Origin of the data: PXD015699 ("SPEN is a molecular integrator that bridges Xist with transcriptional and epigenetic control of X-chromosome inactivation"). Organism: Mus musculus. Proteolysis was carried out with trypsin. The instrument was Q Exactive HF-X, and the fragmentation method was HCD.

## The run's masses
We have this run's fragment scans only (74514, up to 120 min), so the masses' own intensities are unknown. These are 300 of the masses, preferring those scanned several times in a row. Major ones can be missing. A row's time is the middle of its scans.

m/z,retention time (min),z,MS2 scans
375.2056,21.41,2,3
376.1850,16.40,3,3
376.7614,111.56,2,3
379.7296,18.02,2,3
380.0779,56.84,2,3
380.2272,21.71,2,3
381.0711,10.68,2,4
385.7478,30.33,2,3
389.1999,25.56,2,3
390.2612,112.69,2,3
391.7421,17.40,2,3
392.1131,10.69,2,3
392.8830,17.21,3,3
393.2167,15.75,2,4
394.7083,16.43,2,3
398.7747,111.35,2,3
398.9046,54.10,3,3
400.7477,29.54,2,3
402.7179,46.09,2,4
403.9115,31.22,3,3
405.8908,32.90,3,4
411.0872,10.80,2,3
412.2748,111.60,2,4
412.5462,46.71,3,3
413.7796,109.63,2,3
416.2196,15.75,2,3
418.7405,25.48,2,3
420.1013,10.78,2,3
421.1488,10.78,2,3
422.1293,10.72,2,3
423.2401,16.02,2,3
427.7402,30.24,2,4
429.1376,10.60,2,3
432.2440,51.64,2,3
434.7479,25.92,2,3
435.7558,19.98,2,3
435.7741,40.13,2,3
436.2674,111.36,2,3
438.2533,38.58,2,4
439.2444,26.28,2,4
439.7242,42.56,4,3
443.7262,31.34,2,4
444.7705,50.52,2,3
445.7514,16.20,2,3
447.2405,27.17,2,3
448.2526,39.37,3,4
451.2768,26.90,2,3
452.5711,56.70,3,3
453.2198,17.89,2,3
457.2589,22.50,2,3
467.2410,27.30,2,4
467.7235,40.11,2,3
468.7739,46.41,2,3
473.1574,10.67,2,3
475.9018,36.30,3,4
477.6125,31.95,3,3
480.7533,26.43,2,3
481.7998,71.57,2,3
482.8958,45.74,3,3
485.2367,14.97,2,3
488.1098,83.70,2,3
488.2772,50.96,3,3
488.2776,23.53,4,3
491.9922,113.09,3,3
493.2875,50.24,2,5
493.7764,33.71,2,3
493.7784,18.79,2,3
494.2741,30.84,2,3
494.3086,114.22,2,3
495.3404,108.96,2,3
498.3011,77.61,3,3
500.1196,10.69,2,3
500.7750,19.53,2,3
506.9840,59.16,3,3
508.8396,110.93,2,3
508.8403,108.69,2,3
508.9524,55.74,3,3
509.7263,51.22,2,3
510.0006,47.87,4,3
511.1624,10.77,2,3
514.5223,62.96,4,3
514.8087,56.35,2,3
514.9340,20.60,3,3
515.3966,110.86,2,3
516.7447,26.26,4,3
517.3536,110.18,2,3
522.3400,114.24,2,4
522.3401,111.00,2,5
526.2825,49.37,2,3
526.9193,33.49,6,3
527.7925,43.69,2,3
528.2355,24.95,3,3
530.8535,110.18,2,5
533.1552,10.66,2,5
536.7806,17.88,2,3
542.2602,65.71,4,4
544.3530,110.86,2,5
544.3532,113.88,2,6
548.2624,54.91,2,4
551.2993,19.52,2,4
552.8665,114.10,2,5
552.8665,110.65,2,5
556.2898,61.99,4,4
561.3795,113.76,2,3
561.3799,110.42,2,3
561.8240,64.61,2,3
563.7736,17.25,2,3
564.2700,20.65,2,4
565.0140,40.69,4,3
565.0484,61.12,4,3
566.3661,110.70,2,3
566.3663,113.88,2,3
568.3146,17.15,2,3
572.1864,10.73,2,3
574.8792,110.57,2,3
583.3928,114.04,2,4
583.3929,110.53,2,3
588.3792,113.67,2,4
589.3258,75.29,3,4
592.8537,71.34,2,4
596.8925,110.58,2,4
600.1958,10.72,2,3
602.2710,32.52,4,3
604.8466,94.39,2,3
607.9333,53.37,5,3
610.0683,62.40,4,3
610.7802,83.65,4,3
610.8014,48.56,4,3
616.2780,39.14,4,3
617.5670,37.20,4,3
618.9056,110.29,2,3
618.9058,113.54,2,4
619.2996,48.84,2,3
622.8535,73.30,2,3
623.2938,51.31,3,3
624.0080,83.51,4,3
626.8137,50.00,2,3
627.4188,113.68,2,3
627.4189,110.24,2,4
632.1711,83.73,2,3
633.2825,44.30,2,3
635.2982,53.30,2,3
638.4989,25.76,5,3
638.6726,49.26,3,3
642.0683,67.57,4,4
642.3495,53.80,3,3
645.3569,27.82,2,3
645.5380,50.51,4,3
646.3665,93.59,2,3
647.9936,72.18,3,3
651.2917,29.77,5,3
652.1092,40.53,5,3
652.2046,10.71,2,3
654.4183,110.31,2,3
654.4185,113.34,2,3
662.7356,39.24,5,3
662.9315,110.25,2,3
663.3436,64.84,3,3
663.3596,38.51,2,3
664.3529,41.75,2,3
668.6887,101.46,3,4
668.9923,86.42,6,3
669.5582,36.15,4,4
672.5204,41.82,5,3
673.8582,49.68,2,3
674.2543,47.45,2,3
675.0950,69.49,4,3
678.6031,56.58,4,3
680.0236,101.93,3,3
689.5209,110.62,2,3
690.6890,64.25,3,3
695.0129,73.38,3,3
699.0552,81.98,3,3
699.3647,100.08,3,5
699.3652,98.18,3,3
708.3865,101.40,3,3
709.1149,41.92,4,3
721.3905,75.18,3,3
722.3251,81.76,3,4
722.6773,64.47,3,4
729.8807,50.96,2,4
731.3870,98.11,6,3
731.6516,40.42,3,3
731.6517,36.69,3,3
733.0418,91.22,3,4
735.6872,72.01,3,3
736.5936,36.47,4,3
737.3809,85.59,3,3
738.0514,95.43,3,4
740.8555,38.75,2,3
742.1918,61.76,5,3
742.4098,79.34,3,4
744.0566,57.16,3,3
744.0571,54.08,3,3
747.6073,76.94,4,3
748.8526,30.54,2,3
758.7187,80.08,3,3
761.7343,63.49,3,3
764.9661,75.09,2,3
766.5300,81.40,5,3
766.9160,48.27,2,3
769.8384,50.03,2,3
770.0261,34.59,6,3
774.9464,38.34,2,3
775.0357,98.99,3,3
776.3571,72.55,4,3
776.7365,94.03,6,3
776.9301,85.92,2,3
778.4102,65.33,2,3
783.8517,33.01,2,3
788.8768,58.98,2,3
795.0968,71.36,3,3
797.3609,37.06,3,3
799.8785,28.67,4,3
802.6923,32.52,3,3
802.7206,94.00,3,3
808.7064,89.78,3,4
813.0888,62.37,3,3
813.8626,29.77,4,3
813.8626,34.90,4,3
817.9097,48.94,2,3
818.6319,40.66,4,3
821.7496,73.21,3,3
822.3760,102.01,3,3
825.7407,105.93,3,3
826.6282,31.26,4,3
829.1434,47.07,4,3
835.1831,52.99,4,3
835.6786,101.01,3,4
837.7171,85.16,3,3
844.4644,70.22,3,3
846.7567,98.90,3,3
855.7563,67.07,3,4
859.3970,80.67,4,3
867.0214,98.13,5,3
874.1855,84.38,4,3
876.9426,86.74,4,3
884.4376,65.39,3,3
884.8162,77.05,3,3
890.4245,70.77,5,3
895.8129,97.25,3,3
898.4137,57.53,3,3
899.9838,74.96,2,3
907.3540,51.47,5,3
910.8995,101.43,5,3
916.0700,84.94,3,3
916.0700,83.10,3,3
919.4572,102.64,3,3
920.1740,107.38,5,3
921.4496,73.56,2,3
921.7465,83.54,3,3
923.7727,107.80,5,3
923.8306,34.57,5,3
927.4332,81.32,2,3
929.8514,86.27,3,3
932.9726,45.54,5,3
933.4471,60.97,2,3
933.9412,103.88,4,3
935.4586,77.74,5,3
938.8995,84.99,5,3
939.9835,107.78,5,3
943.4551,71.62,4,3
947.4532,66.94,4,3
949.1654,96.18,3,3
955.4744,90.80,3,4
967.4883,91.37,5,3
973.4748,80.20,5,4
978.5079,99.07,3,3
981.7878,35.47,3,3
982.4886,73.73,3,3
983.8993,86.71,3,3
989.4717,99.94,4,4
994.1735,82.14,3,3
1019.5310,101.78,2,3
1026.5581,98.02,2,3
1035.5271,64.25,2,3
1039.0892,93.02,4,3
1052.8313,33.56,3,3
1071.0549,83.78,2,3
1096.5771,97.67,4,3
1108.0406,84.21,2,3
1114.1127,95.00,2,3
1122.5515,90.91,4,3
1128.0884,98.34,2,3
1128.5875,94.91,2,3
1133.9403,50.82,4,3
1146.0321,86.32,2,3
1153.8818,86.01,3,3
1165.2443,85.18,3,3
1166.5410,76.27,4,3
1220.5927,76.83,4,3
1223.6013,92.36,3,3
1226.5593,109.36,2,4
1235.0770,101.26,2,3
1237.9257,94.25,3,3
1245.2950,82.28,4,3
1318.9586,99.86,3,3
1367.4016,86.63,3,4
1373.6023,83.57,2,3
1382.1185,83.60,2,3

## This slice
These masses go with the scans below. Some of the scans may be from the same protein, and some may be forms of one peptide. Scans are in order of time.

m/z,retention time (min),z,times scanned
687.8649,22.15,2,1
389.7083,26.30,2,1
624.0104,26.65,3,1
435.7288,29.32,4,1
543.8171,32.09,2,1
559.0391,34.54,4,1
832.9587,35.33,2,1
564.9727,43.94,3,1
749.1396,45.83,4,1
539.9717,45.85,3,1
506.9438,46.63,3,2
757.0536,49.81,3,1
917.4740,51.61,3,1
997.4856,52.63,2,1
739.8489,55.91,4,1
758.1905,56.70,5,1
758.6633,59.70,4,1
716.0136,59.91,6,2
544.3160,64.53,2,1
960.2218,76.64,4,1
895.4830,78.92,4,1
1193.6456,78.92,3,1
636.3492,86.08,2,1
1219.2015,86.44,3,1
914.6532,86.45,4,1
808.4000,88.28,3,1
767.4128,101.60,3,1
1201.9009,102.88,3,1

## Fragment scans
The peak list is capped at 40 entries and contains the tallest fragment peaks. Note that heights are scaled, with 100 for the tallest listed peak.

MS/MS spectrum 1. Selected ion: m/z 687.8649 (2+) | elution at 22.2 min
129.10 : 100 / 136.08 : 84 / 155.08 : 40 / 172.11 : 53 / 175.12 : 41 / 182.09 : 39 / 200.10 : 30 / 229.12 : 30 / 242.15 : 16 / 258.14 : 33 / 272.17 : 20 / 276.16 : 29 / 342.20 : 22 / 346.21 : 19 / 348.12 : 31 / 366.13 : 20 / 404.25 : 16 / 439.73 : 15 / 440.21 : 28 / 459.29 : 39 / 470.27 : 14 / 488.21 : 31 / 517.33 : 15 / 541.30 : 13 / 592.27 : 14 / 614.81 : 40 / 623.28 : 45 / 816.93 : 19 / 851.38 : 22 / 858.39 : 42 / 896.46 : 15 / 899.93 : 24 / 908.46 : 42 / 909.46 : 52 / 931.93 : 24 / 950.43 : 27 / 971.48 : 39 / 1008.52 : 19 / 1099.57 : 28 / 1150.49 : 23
Call: RSEDQIELKEK, secure
Fragment assignments: 276.16: y2+ +EK; 404.25: y3+ +K; 517.33: y4+ +L; 488.21: b4+; 858.39: b7+ +QIE; 971.48: b8+ +L; 1099.57: b9+ +K; 614.81: b10++ +E; 129.10: y1-H2O+; 258.14: y2-H2O+

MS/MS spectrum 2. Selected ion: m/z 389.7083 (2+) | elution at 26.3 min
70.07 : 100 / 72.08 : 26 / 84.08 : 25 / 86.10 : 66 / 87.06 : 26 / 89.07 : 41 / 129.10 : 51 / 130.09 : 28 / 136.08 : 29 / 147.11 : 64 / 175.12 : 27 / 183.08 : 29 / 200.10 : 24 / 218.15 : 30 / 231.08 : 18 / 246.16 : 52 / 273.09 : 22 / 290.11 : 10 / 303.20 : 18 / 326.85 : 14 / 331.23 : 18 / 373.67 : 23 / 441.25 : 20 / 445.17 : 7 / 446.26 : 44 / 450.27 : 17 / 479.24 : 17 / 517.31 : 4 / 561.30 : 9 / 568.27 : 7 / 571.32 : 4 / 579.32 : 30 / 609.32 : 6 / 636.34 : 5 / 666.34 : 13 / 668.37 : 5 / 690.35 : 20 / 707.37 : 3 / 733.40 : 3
Call: AQEFGVK, secure
Fragment assignments: 147.11: y1+ +K; 303.20: y3+ +GV; 450.27: y4+ +F; 579.32: y5+ +E; 707.37: y6+ +Q; 200.10: b2+ +AQ; 129.10: y1-H2O+; 130.09: y1-NH3+; 561.30: y5-H2O+; 690.35: y6-NH3+; 183.08: b2-NH3+; 72.08: immonium V; 84.08: immonium K-NH3

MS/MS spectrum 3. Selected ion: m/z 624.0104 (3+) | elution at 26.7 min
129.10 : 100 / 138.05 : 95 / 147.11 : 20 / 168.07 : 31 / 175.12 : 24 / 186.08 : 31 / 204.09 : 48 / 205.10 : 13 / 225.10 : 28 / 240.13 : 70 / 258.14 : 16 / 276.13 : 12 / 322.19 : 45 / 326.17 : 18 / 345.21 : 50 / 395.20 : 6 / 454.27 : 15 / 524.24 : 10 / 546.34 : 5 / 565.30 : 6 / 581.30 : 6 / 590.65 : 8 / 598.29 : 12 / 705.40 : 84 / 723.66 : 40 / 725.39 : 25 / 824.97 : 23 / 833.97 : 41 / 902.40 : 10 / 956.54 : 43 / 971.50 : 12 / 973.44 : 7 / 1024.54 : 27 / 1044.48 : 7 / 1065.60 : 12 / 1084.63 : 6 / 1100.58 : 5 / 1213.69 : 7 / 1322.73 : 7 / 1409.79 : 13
Call: EKPVEKPAVSTGVPTK plus O-linked sugar of composition HexNAc1 (+203.079 Da), site not determined, probable
Fragment assignments: 147.11: y1+ +K; 345.21: y3+ +PT; 956.54: y10+; 1084.63: y11+ +K; 1213.69: y12+ +E; 1409.79: y14+ +PV; 705.40: y14++; 258.14: b2+ +EK; 454.27: b4+ +PV; 1065.60: b10+; 1322.73: b13+ +TGV; 129.10: y1-H2O+; 240.13: b2-H2O+; 565.30: b5-H2O+; 138.05: HexNAc fragment; 168.07: HexNAc-2H2O; 186.08: HexNAc-H2O; 204.09: HexNAc; 833.97: Y0++; 326.17: internal PVE

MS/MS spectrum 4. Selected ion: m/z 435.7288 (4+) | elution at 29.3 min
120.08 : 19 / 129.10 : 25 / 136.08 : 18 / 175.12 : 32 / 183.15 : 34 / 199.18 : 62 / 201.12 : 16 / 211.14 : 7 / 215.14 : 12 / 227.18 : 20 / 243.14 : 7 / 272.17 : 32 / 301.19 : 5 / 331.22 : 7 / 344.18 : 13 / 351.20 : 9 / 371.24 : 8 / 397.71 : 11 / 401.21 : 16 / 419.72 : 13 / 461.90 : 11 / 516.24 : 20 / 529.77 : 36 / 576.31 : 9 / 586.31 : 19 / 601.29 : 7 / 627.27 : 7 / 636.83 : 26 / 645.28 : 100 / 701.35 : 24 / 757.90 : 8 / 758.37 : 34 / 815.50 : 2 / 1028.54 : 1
Call: GAPIETLGYHNAANRR, secure
Fragment assignments: 175.12: y1+ +R; 331.22: y2+ +R; 351.20: y6++; 419.72: y7++ +H; 529.77: y9++ +GY; 586.31: y10++ +L; 636.83: y11++ +T; 701.35: y12++ +E; 757.90: y13++ +I; 136.08: immonium Y
Likely interfering peptide: LLEDEPR, 2+, precursor 436.23. Ions: 227.18: b2+; 272.17: y2+; 401.21: y3+; 516.24: y4+; 645.28: y5+; 758.37: y6+

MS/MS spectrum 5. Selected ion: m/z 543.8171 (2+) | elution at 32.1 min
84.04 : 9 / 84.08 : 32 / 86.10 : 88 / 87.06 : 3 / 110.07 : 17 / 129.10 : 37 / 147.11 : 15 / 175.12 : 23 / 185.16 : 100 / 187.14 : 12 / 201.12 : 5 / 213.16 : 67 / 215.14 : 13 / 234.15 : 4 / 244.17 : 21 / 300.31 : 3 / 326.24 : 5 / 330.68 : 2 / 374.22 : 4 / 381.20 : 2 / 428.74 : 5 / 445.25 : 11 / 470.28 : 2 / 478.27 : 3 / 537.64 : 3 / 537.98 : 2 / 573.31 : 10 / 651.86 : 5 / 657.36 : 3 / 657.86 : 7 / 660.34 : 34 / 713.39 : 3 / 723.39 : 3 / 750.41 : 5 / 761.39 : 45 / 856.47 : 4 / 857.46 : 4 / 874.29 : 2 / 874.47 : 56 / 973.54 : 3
Call: LVLTSQAQAR, secure
Fragment assignments: 175.12: y1+ +R; 445.25: y4+ +AQA; 573.31: y5+ +Q; 660.34: y6+ +S; 330.68: y6++; 761.39: y7+ +T; 874.47: y8+ +L; 973.54: y9+ +V; 213.16: b2+ +LV; 326.24: b3+ +L; 856.47: y8-H2O+; 857.46: y8-NH3+; 428.74: y8-H2O++; 478.27: y9-H2O++; 185.16: a2+; 187.14: internal LT-CO; 215.14: internal LT; 84.04: immonium Q-NH3; 86.10: immonium L/I

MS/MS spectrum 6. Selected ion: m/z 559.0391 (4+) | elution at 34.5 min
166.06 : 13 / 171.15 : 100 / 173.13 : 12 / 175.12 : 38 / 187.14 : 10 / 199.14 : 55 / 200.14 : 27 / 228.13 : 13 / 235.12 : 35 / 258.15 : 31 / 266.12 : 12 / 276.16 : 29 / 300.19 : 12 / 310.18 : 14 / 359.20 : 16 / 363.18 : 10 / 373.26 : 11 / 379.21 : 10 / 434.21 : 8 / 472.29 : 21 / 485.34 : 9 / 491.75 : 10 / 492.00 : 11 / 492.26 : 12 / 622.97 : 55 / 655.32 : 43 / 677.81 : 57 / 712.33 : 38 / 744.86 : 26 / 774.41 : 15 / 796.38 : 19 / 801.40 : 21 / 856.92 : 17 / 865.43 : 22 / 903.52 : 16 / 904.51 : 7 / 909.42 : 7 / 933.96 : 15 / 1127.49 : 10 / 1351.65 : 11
Call: VVAPHQLHSEANERLFEEK, probable
Fragment assignments: 276.16: y2+ +EK; 1351.65: y11+; 744.86: y12++ +H; 801.40: y13++ +L; 865.43: y14++ +Q; 933.96: y15++ +H; 622.97: y15+++; 655.32: y16+++ +P; 491.75: y16++++; 199.14: b2+ +VV; 258.15: y2-H2O+; 856.92: y14-NH3++; 171.15: a2+; 235.12: internal PH; 266.12: internal HQ; 363.18: internal PHQ; 379.21: internal HQL; 492.00: y16++++ M+1

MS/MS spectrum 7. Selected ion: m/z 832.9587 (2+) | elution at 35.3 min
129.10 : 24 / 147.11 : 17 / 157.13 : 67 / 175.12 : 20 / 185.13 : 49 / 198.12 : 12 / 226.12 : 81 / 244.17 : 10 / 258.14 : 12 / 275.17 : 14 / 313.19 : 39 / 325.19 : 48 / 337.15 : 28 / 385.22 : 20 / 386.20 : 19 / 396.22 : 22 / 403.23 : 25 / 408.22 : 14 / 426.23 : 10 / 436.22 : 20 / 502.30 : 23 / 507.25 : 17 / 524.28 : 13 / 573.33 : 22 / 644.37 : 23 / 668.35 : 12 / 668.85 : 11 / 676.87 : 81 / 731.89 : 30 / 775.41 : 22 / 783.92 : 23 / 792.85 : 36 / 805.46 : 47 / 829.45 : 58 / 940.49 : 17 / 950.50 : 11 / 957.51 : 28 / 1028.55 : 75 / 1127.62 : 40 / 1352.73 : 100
Call: AIQPQVAQGQAAVQQK, secure
Fragment assignments: 147.11: y1+ +K; 275.17: y2+ +Q; 403.23: y3+ +Q; 502.30: y4+ +V; 573.33: y5+ +A; 644.37: y6+ +A; 829.45: y8+ +GQ; 957.51: y9+ +Q; 1028.55: y10+ +A; 1127.62: y11+ +V; 1352.73: y13+ +PQ; 676.87: y13++; 185.13: b2+ +AI; 313.19: b3+ +Q; 129.10: y1-H2O+; 258.14: y2-NH3+; 385.22: y3-H2O+; 386.20: y3-NH3+; 940.49: y9-NH3+; 668.35: y13-NH3++; 157.13: a2+; 198.12: internal QP-CO; 226.12: internal QP; 325.19: internal PQV; 396.22: internal PQVA; 524.28: internal PQVAQ

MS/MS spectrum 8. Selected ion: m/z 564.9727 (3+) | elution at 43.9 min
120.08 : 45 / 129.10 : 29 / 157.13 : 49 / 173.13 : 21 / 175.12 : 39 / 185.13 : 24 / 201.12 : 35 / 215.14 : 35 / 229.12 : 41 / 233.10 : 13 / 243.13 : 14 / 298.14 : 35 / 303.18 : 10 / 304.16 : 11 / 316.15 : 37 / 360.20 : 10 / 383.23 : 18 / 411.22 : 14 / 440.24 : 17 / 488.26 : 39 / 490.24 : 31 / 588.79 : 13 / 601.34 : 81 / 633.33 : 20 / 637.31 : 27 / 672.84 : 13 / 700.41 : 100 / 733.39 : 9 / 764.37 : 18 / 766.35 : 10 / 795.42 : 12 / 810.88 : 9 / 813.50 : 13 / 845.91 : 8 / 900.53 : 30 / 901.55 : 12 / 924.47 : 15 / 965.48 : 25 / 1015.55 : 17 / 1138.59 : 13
Call: LAEQITLENQIHQR, secure
Fragment assignments: 175.12: y1+ +R; 303.18: y2+ +Q; 440.24: y3+ +H; 795.42: y6+ +NQI; 924.47: y7+ +E; 1138.59: y9+ +TL; 185.13: b2+ +LA; 157.13: a2+
Likely interfering peptide: LDSIVIQQGR, 2+, precursor 564.82. Ions: 229.12: b2+; 316.15: b3+; 360.20: y3+; 488.26: y4+; 601.34: y5+; 700.41: y6+; 813.50: y7+; 900.53: y8+; 1015.55: y9+

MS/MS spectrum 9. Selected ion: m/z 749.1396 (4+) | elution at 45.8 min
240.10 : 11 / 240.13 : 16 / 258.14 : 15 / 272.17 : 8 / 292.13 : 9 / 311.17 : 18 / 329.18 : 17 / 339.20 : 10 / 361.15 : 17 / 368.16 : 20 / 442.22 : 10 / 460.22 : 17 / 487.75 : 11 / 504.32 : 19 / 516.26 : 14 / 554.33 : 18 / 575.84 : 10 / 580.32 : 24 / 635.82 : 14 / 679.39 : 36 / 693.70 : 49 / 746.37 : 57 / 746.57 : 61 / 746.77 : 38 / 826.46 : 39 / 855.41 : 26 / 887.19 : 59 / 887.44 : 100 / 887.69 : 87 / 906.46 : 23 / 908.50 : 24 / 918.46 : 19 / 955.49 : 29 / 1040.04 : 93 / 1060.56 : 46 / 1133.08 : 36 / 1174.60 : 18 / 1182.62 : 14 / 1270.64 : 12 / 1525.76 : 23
Call: VAVSAMAVGEPGLASKPASPAAGPTQEEKSR, uncertain
Fragment assignments: 487.75: y8++; 516.26: y9++ +G; 1270.64: y12+ +PAA; 635.82: y12++; 1525.76: y15+ +PAS; 906.46: y18++ +ASK; 1040.04: y21++ +PGL; 693.70: y21+++; 1133.08: y23++ +GE; 1182.62: b13+; 339.20: b4-H2O+; 240.13: internal PAA; 258.14: internal AVS; 329.18: internal AVSA; 361.15: internal SAMA; 554.33: internal PGLASK

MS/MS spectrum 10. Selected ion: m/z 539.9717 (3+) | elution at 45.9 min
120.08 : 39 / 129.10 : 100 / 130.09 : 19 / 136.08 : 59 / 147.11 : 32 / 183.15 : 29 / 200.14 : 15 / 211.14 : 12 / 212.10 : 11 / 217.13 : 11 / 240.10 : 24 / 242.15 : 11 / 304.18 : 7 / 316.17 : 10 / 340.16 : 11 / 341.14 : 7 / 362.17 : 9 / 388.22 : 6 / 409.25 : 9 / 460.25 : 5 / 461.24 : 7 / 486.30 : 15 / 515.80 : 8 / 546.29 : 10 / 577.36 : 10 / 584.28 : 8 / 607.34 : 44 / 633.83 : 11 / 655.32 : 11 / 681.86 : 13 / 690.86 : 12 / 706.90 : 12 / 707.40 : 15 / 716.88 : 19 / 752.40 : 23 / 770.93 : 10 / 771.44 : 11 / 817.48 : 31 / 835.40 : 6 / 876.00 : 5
Call: QQTPFAKPLPTYVK, probable
Fragment assignments: 147.11: y1+ +K; 409.25: y3+ +YV; 607.34: y5+ +PT; 304.18: y5++; 817.48: y7+ +PL; 129.10: y1-H2O+; 130.09: y1-NH3+; 240.10: b2-NH3+; 340.16: b3-H2O+; 341.14: b3-NH3+; 584.28: b5-H2O+; 655.32: b6-H2O+; 546.29: b10-NH3++; 183.15: internal PL-CO; 200.14: internal AK; 211.14: internal PL; 316.17: internal PFA; 362.17: internal PTY; 461.24: internal PTYV; 120.08: immonium F; 136.08: immonium Y

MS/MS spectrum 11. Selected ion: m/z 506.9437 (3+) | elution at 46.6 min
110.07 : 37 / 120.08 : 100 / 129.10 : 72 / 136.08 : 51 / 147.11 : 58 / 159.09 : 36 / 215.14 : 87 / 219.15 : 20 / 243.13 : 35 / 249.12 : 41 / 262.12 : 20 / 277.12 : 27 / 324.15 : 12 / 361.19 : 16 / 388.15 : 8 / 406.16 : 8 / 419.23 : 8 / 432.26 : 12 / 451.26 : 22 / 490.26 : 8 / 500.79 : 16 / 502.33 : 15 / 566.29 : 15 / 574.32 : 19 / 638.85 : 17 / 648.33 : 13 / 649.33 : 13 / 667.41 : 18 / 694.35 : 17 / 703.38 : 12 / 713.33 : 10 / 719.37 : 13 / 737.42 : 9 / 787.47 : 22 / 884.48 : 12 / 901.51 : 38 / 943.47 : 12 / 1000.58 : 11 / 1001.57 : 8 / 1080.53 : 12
Call: LEEFVNGLDKQVK, secure
Fragment assignments: 147.11: y1+ +K; 502.33: y4+ +KQV; 787.47: y7+ +GLD; 901.51: y8+ +N; 451.26: y8++; 1000.58: y9+ +V; 500.79: y9++; 574.32: y10++ +F; 638.85: y11++ +E; 703.38: y12++ +E; 243.13: b2+ +LE; 129.10: y1-H2O+; 884.48: y8-NH3+; 215.14: a2+; 249.12: internal EF-CO; 277.12: internal EF; 361.19: internal FVN; 388.15: internal EEF-H2O; 406.16: internal EEF; 120.08: immonium F

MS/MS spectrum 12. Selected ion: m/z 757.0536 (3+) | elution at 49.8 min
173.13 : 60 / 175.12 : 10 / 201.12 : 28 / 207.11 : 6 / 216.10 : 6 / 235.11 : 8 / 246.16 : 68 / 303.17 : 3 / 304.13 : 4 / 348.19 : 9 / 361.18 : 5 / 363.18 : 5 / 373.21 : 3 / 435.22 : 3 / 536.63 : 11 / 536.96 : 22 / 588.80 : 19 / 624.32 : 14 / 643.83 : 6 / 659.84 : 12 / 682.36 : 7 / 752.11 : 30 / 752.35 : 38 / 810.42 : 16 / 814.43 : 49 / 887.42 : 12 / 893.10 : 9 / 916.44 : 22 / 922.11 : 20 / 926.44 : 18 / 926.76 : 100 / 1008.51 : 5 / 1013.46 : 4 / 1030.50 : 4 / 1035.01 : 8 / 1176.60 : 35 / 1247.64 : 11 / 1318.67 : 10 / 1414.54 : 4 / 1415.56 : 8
Call: SIFSSQSTLAAPAGHPPTSGVEK, probable
Fragment assignments: 814.43: y8+; 1008.51: y10+ +GH; 1176.60: y12+ +PA; 588.80: y12++; 1247.64: y13+ +A; 624.32: y13++; 659.84: y14++ +A; 810.42: y17++ +STL; 1035.01: y21++; 201.12: b2+ +SI; 348.19: b3+ +F; 435.22: b4+ +S; 1318.67: b14+; 173.13: a2+; 363.18: internal PAGH; 373.21: internal STLA

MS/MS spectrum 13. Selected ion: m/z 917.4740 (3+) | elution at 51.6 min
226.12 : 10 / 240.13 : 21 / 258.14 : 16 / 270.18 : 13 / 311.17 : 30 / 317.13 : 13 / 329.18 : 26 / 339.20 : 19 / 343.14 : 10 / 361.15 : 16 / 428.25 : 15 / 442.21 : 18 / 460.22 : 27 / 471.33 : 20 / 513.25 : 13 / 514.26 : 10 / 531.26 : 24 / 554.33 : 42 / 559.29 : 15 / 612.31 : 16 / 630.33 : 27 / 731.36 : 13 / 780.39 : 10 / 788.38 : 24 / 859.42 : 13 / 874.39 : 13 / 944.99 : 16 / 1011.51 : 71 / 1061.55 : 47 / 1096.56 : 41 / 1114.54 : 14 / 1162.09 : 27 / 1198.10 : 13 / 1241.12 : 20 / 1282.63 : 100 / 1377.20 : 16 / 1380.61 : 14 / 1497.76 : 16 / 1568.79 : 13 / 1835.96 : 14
Call: VAVSAMAVGEPGLASKPASPAAGPTQEEK, secure
Fragment assignments: 731.36: y6+; 788.38: y7+ +G; 859.42: y8+ +A; 514.26: y10++ +PA; 1114.54: y11+ +S; 1282.63: y13+ +PA; 1497.76: y15+ +SK; 1568.79: y16+ +A; 1835.96: y19+ +PGL; 1011.51: y21++ +GE; 1096.56: y23++ +AV; 1162.09: y24++ +M; 1241.12: y26++ +SA; 270.18: b3+ +VAV; 428.25: b5+ +SA; 559.29: b6+ +M; 630.33: b7+ +A; 258.14: y2-H2O+; 339.20: b4-H2O+; 612.31: b7-H2O+; 226.12: internal AGP; 240.13: internal PAA; 329.18: internal AVSA; 361.15: internal SAMA; 554.33: internal PGLASK

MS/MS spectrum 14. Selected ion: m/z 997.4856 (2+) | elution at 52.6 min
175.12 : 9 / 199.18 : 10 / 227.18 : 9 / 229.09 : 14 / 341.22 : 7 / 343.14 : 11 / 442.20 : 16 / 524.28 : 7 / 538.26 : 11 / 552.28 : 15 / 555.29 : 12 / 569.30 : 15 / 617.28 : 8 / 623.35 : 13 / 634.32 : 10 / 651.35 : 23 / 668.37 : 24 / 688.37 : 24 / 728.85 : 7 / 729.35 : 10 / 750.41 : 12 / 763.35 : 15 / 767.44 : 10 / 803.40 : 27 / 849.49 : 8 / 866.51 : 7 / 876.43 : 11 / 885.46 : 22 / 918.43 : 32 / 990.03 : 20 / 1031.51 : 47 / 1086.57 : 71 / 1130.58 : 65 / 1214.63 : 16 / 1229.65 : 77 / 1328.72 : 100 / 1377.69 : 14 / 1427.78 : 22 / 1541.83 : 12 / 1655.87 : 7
Call: LSDATEYQPILSSYNHR, probable
Fragment assignments: 175.12: y1+ +R; 763.35: y6+; 876.43: y7+ +L; 1086.57: y9+ +PI; 1214.63: y10+ +Q; 1377.69: y11+ +Y; 617.28: b6+

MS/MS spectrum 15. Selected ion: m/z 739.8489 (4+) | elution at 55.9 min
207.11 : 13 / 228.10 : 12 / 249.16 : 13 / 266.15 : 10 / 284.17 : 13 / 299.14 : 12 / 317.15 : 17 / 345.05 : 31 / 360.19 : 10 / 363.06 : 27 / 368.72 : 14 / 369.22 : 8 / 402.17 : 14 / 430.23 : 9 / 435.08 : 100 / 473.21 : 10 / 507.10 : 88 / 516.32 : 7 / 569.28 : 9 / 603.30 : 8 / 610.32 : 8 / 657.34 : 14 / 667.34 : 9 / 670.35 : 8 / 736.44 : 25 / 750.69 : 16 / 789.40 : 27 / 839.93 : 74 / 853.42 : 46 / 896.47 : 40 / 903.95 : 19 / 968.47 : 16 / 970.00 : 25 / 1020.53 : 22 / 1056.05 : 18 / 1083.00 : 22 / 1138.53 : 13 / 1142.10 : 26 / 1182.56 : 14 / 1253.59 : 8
Call: TSQIYAQDENATHTQLYTSHFELMK, probable
Fragment assignments: 667.34: y5+; 903.95: y15++; 1083.00: y18++ +DEN; 1182.56: y20++ +AQ; 317.15: b3+ +TSQ; 430.23: b4+ +I; 1138.53: y9-NH3+; 569.28: y9-H2O++; 299.14: b3-H2O+

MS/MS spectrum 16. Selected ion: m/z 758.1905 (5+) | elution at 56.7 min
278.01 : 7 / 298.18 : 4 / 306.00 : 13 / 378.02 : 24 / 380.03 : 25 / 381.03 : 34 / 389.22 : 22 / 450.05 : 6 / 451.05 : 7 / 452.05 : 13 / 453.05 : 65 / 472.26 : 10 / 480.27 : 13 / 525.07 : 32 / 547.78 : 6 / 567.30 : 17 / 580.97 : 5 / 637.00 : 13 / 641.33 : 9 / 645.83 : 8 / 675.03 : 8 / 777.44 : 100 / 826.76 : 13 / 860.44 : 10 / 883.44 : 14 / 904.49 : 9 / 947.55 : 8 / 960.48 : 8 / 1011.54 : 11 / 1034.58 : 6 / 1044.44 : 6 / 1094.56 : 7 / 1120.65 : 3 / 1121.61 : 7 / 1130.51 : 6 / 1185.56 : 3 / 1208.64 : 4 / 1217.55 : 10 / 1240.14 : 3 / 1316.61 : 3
Call: SRESLSLPSHPLEHLGPALGGGGGGNTSSSGLPLSPAHR, probable
Fragment assignments: 480.27: y4+; 567.30: y5+ +S; 777.44: y7+ +PL; 389.22: y7++; 1034.58: y10+ +SGL; 1121.61: y11+ +S; 1208.64: y12+ +S; 883.44: y20++; 1094.56: b10+; 547.78: b10++; 580.97: b16+++; 637.00: b18+++ +PA; 1011.54: b19++ +L; 826.76: b26+++; 860.44: b27+++ +T; 298.18: internal SLP

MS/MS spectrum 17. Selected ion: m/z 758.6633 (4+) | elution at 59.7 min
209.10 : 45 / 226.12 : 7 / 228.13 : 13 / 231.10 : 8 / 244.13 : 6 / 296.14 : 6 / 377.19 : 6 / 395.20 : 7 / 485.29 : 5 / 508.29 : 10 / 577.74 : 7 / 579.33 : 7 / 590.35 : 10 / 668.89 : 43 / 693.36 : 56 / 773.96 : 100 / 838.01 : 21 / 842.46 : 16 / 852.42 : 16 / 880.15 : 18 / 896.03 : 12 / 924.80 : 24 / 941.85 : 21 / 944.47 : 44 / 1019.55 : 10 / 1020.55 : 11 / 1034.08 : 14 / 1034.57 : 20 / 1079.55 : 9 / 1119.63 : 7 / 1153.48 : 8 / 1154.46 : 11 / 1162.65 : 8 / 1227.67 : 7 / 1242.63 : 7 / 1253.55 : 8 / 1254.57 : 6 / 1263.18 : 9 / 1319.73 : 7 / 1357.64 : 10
Call: HASVLAESGINYDKPLPPIQVASLRAER, probable
Fragment assignments: 668.89: y12++; 773.96: y14++ +PL; 838.01: y15++ +K; 1034.08: y18++ +NYD; 1162.65: y21++ +SGI; 941.85: y26+++; 209.10: b2+ +HA; 296.14: b3+ +S; 395.20: b4+ +V; 508.29: b5+ +L; 579.33: b6+ +A; 852.42: b9+ +ESG; 1079.55: b11+ +IN; 1357.64: b13+ +YD; 1319.73: y12-NH3+; 377.19: b4-H2O+; 228.13: internal IN; 244.13: internal DK; 1034.57: y18++ M+1

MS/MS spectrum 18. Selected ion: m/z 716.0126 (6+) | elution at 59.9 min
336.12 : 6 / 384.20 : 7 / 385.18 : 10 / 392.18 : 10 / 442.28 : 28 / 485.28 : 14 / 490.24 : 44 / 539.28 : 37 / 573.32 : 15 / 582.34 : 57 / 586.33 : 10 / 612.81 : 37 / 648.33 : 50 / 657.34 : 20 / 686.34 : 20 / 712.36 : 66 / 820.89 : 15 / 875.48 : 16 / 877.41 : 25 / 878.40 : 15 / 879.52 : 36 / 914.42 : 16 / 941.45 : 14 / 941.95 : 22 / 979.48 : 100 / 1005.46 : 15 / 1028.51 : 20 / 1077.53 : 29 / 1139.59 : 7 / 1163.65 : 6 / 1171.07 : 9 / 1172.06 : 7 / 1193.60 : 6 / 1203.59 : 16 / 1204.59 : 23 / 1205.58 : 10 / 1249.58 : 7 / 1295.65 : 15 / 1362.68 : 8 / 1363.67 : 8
Call: NGLHRPVSTDFAQYNSYGDISGGVRDYQTLPDGHMPAVR, probable
Fragment assignments: 442.28: y4+; 573.32: y5+ +M; 384.20: y7++ +GH; 979.48: y9+ +PD; 490.24: y9++; 1193.60: y11+ +TL; 1028.51: y19++; 1171.07: y22++ +GDI; 539.28: b10++; 612.81: b11++ +F; 1295.65: b12+ +A; 648.33: b12++; 712.36: b13++ +Q; 336.12: internal YGD

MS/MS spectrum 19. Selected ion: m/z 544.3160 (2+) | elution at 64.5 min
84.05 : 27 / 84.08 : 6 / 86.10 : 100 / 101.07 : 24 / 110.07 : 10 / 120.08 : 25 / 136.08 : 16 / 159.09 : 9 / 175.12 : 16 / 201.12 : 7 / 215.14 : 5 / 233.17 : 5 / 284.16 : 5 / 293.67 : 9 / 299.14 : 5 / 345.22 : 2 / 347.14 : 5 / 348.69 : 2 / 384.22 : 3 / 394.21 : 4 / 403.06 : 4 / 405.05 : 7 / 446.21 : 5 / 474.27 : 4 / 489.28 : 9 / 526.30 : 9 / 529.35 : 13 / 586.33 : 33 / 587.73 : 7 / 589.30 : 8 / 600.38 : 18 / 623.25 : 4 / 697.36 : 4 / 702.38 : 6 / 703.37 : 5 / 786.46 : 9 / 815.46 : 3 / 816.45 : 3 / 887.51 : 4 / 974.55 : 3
Call: LSTWAGALLR, secure
Fragment assignments: 175.12: y1+ +R; 529.35: y5+; 600.38: y6+ +A; 786.46: y7+ +W; 887.51: y8+ +T; 974.55: y9+ +S; 201.12: b2+ +LS; 284.16: b3-H2O+; 86.10: immonium L/I; 159.09: immonium W

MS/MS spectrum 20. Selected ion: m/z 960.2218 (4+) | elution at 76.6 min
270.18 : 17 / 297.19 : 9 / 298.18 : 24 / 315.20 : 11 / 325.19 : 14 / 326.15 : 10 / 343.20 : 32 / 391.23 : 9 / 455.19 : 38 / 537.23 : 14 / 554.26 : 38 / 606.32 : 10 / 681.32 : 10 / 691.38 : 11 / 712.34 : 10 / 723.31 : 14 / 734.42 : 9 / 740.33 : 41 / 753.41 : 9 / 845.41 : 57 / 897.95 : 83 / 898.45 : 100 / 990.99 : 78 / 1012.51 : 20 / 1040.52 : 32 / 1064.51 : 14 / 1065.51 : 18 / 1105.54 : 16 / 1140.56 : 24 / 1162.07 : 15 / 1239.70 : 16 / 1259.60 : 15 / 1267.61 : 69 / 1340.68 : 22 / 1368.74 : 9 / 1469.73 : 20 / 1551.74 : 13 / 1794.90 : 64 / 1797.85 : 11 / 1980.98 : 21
Call: not identified
Several fragments fit a peptide of similar m/z: ALGTPNNEVWPEVESLQDYKNTFPK, 3+, precursor 959.48. Ions: 343.20: b4+; 391.23: y3+; 606.32: y5+; 734.42: y6+; 1012.51: y8+; 1140.56: y9+; 1340.68: y11+; 1469.73: y12+; 1794.90: y15+; 1980.98: y16+

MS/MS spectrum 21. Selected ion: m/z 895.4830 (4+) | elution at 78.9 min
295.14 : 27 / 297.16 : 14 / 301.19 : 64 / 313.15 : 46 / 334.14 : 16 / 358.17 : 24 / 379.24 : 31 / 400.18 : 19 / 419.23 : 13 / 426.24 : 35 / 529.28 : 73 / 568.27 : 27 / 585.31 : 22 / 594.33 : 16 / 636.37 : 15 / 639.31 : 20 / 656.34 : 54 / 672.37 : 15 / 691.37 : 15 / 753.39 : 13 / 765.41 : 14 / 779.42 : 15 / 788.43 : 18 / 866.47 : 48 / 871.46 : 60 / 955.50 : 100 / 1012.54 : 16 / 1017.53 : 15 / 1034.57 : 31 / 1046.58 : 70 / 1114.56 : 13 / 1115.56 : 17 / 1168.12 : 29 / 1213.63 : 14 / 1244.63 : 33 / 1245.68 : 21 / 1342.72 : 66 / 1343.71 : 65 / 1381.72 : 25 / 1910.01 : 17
Call: TQQLNAPIPAPLPSQLPAPSSQPAQPALHVPMPGK, probable
Fragment assignments: 301.19: y3+ +PGK; 529.28: y5+ +PM; 765.41: y7+ +HV; 1046.58: y10+ +PAL; 1245.68: y12+ +AQ; 1342.72: y13+ +P; 779.42: y15++ +SQ; 871.46: y17++ +PS; 1910.01: y19+ +PA; 955.50: y19++; 1168.12: y23++; 358.17: b3+ +TQQ; 585.31: b5+ +LN; 656.34: b6+ +A; 753.39: b7+ +P; 866.47: b8+ +I; 1034.57: b10+ +PA; 568.27: b5-NH3+; 639.31: b6-NH3+; 1017.53: b10-NH3+; 295.14: internal PSQ-H2O; 297.16: internal QPA; 313.15: internal PSQ; 379.24: internal APIP; 400.18: internal PSSQ; 426.24: internal LPSQ; 594.33: internal PSQLPA; 636.37: internal PLPSQL

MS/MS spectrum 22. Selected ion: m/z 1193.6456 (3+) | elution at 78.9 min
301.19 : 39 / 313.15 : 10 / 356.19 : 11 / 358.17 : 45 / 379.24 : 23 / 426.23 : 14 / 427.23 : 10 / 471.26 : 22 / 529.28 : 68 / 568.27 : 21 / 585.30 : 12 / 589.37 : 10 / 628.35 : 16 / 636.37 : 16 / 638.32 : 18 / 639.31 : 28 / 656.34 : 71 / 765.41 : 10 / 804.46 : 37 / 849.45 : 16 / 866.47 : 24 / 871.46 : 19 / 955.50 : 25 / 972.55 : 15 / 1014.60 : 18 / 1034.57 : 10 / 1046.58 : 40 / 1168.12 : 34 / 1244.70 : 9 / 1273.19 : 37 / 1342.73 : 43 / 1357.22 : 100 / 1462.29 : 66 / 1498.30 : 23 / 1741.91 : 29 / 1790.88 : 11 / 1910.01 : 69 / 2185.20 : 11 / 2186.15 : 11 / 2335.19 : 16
The same neutral mass as scan 21, at another charge and at about the same time. The peaks in common include that scan's y5+, y7+, y10+, y13+, y17++, y19+, y19++ and y23++.
Call: TQQLNAPIPAPLPSQLPAPSSQPAQPALHVPMPGK, probable
Fragment assignments: 301.19: y3+ +PGK; 529.28: y5+ +PM; 628.35: y6+ +V; 765.41: y7+ +H; 1046.58: y10+ +PAL; 1342.73: y13+ +PAQ; 1741.91: y17+; 871.46: y17++; 1910.01: y19+ +PA; 955.50: y19++; 2335.19: y23+; 1168.12: y23++; 1273.19: y25++ +PL; 1357.22: y27++ +PA; 1462.29: y29++ +PI; 358.17: b3+ +TQQ; 471.26: b4+ +L; 585.30: b5+ +N; 656.34: b6+ +A; 866.47: b8+ +PI; 1034.57: b10+ +PA; 1244.70: b12+ +PL; 568.27: b5-NH3+; 638.32: b6-H2O+; 639.31: b6-NH3+; 849.45: b8-NH3+; 313.15: internal PSQ; 356.19: internal QLN; 379.24: internal APIP; 426.23: internal LPSQ; 427.23: internal QLNA; 589.37: internal PIPAPL; 636.37: internal PLPSQL

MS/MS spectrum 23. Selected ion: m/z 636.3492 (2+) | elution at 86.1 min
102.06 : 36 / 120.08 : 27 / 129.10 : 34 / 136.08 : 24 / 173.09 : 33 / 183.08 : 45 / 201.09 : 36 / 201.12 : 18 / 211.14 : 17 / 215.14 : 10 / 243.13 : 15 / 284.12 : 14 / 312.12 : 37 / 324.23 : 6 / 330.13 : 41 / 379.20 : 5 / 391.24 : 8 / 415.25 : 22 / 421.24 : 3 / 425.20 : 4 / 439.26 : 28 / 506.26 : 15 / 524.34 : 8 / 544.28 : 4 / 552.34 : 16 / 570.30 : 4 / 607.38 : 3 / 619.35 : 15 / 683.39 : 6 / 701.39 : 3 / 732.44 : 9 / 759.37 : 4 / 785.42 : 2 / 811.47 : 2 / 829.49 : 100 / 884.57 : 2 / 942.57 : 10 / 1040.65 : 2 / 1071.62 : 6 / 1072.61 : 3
Call: EAELPLIDLMK, secure
Fragment assignments: 391.24: y3+ +LMK; 506.26: y4+ +D; 619.35: y5+ +I; 732.44: y6+ +L; 829.49: y7+ +P; 415.25: y7++; 942.57: y8+ +L; 1071.62: y9+ +E; 201.09: b2+ +EA; 330.13: b3+ +E; 129.10: y1-H2O+; 811.47: y7-H2O+; 183.08: b2-H2O+; 312.12: b3-H2O+; 425.20: b4-H2O+; 102.06: a1+; 173.09: a2+; 211.14: internal LP; 215.14: internal EL-CO; 243.13: internal EL; 324.23: internal LPL; 439.26: internal PLID; 552.34: internal PLIDL; 683.39: internal PLIDLM

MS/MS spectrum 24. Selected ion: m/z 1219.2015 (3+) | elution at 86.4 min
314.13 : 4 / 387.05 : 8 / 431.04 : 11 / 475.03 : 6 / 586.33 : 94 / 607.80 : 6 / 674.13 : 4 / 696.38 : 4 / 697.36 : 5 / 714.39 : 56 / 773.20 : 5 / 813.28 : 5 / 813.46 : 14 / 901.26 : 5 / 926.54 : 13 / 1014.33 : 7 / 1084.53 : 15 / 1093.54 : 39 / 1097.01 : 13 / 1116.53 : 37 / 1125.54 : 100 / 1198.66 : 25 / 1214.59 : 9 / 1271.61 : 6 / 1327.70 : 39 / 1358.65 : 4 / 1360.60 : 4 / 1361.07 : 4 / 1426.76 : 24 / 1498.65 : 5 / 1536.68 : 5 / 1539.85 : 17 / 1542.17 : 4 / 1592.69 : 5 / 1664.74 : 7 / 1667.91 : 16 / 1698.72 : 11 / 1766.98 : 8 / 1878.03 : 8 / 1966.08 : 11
Call: LFPDTSFQEDEDYRDFEYSGPPPSAMMNLEK, uncertain
Fragment assignments: 1214.59: y11+; 607.80: y11++; 1271.61: y12+ +G; 1358.65: y13+ +S; 1360.60: y23++

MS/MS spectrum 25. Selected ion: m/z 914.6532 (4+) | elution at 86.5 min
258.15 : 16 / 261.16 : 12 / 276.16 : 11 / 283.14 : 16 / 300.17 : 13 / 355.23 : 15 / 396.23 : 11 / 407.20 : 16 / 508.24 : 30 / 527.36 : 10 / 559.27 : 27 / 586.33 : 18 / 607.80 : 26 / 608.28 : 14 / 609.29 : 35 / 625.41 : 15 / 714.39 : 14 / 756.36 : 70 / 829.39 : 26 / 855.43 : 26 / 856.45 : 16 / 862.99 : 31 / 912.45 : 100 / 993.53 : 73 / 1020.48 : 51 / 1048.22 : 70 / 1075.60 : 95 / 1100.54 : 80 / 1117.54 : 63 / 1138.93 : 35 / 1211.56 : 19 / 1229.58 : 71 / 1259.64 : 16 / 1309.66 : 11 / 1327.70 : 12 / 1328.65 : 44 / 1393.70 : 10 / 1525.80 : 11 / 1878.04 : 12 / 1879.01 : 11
Call: LFPDTSFQEDEDYRDFEYSGPPPSAMMNLEK, uncertain
Fragment assignments: 276.16: y2+ +EK; 1020.48: y9+; 1117.54: y10+ +P; 559.27: y10++; 607.80: y11++ +P; 261.16: b2+ +LF; 258.15: y2-H2O+

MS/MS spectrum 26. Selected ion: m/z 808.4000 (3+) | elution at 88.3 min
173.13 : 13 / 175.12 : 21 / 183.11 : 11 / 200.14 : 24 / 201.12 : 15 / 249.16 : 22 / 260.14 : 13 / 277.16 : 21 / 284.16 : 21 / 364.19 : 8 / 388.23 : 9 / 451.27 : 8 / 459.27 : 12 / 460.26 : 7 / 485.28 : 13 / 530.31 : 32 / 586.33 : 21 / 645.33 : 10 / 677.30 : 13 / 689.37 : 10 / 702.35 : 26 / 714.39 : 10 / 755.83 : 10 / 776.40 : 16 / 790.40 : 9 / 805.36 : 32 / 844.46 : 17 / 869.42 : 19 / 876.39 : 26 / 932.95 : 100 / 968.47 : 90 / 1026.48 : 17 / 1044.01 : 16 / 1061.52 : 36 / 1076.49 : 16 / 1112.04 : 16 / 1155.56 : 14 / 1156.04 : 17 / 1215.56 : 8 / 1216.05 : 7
Call: LSTWAGALLRDYAEACGDAAAAAR, secure
Fragment assignments: 175.12: y1+ +R; 388.23: y4+ +AAA; 459.27: y5+ +A; 530.31: y6+ +A; 645.33: y7+ +D; 702.35: y8+ +G; 805.36: y9+ +C; 876.39: y10+ +A; 1076.49: y12+ +AE; 932.95: y19++; 968.47: y20++ +A; 1061.52: y21++ +W; 1112.04: y22++ +T; 201.12: b2+ +LS; 183.11: b2-H2O+; 284.16: b3-H2O+; 173.13: a2+

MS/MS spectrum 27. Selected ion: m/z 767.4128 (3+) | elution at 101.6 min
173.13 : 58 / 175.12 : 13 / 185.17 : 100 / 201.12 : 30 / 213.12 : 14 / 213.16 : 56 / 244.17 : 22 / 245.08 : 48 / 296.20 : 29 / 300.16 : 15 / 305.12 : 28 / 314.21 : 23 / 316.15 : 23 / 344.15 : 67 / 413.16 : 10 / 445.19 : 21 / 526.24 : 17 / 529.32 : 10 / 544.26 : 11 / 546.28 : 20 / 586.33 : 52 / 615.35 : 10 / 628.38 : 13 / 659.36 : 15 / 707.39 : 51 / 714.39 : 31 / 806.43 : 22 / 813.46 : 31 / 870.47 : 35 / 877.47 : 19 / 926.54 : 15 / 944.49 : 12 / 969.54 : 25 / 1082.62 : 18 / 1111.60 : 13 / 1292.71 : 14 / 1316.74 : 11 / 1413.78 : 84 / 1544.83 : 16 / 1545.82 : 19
Call: LVTVDEVMPSFLVAFKETFK, secure
Fragment assignments: 870.47: y7+; 969.54: y8+ +V; 1082.62: y9+ +L; 615.35: y10++ +F; 1413.78: y12+ +PS; 707.39: y12++; 1544.83: y13+ +M; 944.49: y16++ +DEV; 213.16: b2+ +LV; 314.21: b3+ +T; 296.20: b3-H2O+; 185.17: a2+; 173.13: internal VT-CO; 201.12: internal VT; 245.08: internal DE; 316.15: internal TVD; 344.15: internal VDE; 1545.82: y13+ M+1

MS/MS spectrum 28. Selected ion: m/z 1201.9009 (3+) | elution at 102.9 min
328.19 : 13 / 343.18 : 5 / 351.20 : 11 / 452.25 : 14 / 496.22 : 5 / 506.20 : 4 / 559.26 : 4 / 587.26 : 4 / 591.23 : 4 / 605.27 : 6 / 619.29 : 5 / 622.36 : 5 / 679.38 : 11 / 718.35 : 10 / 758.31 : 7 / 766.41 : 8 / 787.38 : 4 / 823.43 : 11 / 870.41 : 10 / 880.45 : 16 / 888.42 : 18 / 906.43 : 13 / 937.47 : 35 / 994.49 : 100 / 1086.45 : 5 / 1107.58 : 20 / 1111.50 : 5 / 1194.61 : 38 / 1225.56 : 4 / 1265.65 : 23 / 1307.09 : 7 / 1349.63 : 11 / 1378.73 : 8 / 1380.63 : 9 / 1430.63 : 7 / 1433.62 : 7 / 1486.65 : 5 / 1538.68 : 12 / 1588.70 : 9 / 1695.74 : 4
Call: VGWFDLSTPGSSFDNGPSSASELASLGGGGSGGLTGFK, probable
Fragment assignments: 351.20: y3+ +GFK; 452.25: y4+ +T; 622.36: y6+ +GL; 679.38: y7+ +G; 766.41: y8+ +S; 823.43: y9+ +G; 880.45: y10+ +G; 937.47: y11+ +G; 994.49: y12+ +G; 1107.58: y13+ +L; 1194.61: y14+ +S; 1265.65: y15+ +A; 1378.73: y16+ +L; 1349.63: y30++; 343.18: b3+ +VGW; 605.27: b5+ +FD; 718.35: b6+ +L; 906.43: b8+ +ST; 587.26: b5-H2O+; 787.38: b7-H2O+; 888.42: b8-H2O+; 506.20: internal GWFD

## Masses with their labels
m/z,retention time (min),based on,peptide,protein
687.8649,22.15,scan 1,RSEDQIELKEK,Rprd2
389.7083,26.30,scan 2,AQEFGVK,Rprd2
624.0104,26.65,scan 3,"EKPVEKPAVSTGVPTK and O-linked sugar of composition HexNAc1 (+203.079 Da), position not fixed by the fragments",Rprd2
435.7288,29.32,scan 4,GAPIETLGYHNAANRR,Rprd2
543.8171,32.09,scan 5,LVLTSQAQAR,a variant or close relative of Ep400
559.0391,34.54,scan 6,VVAPHQLHSEANERLFEEK,Timm29
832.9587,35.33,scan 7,AIQPQVAQGQAAVQQK,Ep400
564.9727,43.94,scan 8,LAEQITLENQIHQR,Ep400
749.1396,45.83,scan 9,VAVSAMAVGEPGLASKPASPAAGPTQEEKSR (uncertain),"Ep400, if the peptide is right"
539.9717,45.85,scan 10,QQTPFAKPLPTYVK,Ep400
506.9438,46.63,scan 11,LEEFVNGLDKQVK,Rprd2
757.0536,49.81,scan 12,SIFSSQSTLAAPAGHPPTSGVEK,Rprd2
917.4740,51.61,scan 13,VAVSAMAVGEPGLASKPASPAAGPTQEEK,Ep400
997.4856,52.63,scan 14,LSDATEYQPILSSYNHR,Rprd2
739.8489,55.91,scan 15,TSQIYAQDENATHTQLYTSHFELMK,Ep400
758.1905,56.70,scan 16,SRESLSLPSHPLEHLGPALGGGGGGNTSSSGLPLSPAHR,Rprd2
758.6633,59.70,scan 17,HASVLAESGINYDKPLPPIQVASLRAER,Ep400
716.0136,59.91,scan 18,NGLHRPVSTDFAQYNSYGDISGGVRDYQTLPDGHMPAVR,Ablim1
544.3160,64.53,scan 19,LSTWAGALLR,Timm29
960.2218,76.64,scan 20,unassigned,-
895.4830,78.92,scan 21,TQQLNAPIPAPLPSQLPAPSSQPAQPALHVPMPGK,Ep400
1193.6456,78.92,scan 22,TQQLNAPIPAPLPSQLPAPSSQPAQPALHVPMPGK,Ep400
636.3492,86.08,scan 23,EAELPLIDLMK,Ep400
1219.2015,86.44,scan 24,LFPDTSFQEDEDYRDFEYSGPPPSAMMNLEK (uncertain),"Rprd2, if the peptide is right"
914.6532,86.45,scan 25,LFPDTSFQEDEDYRDFEYSGPPPSAMMNLEK (uncertain),"Rprd2, if the peptide is right"
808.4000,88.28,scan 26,LSTWAGALLRDYAEACGDAAAAAR,Timm29
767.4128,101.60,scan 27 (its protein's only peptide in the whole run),LVTVDEVMPSFLVAFKETFK,Lipt2 (rests on one peptide)
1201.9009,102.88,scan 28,VGWFDLSTPGSSFDNGPSSASELASLGGGGSGGLTGFK,Rprd2

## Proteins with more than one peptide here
- Scans 1, 2, 3, 4, 11, 12, 14, 16 and 28: 9 peptides of Regulation of nuclear pre-mRNA domain-containing protein 2 (Rprd2, Q6NXI6). These scans cover residues 220-230, 268-280, 408-423, 882-905, 992-1014, 1100-1115, 1144-1181 and 1374-1412 of its 1469 residues. Scans 24 and 25 may belong here too.
- Scans 5, 7, 8, 10, 13, 15, 17, 21, 22 and 23: 9 peptides of E1A-binding protein p400 (Ep400, Q8CHI8) or of its close relatives. Scan 9 may belong here too.
- Scans 6, 19 and 26: 3 peptides of Mitochondrial import inner membrane translocase subunit Tim29 (Timm29, Q8BGX2). These scans cover residues 37-60 and 204-222 of its 266 residues.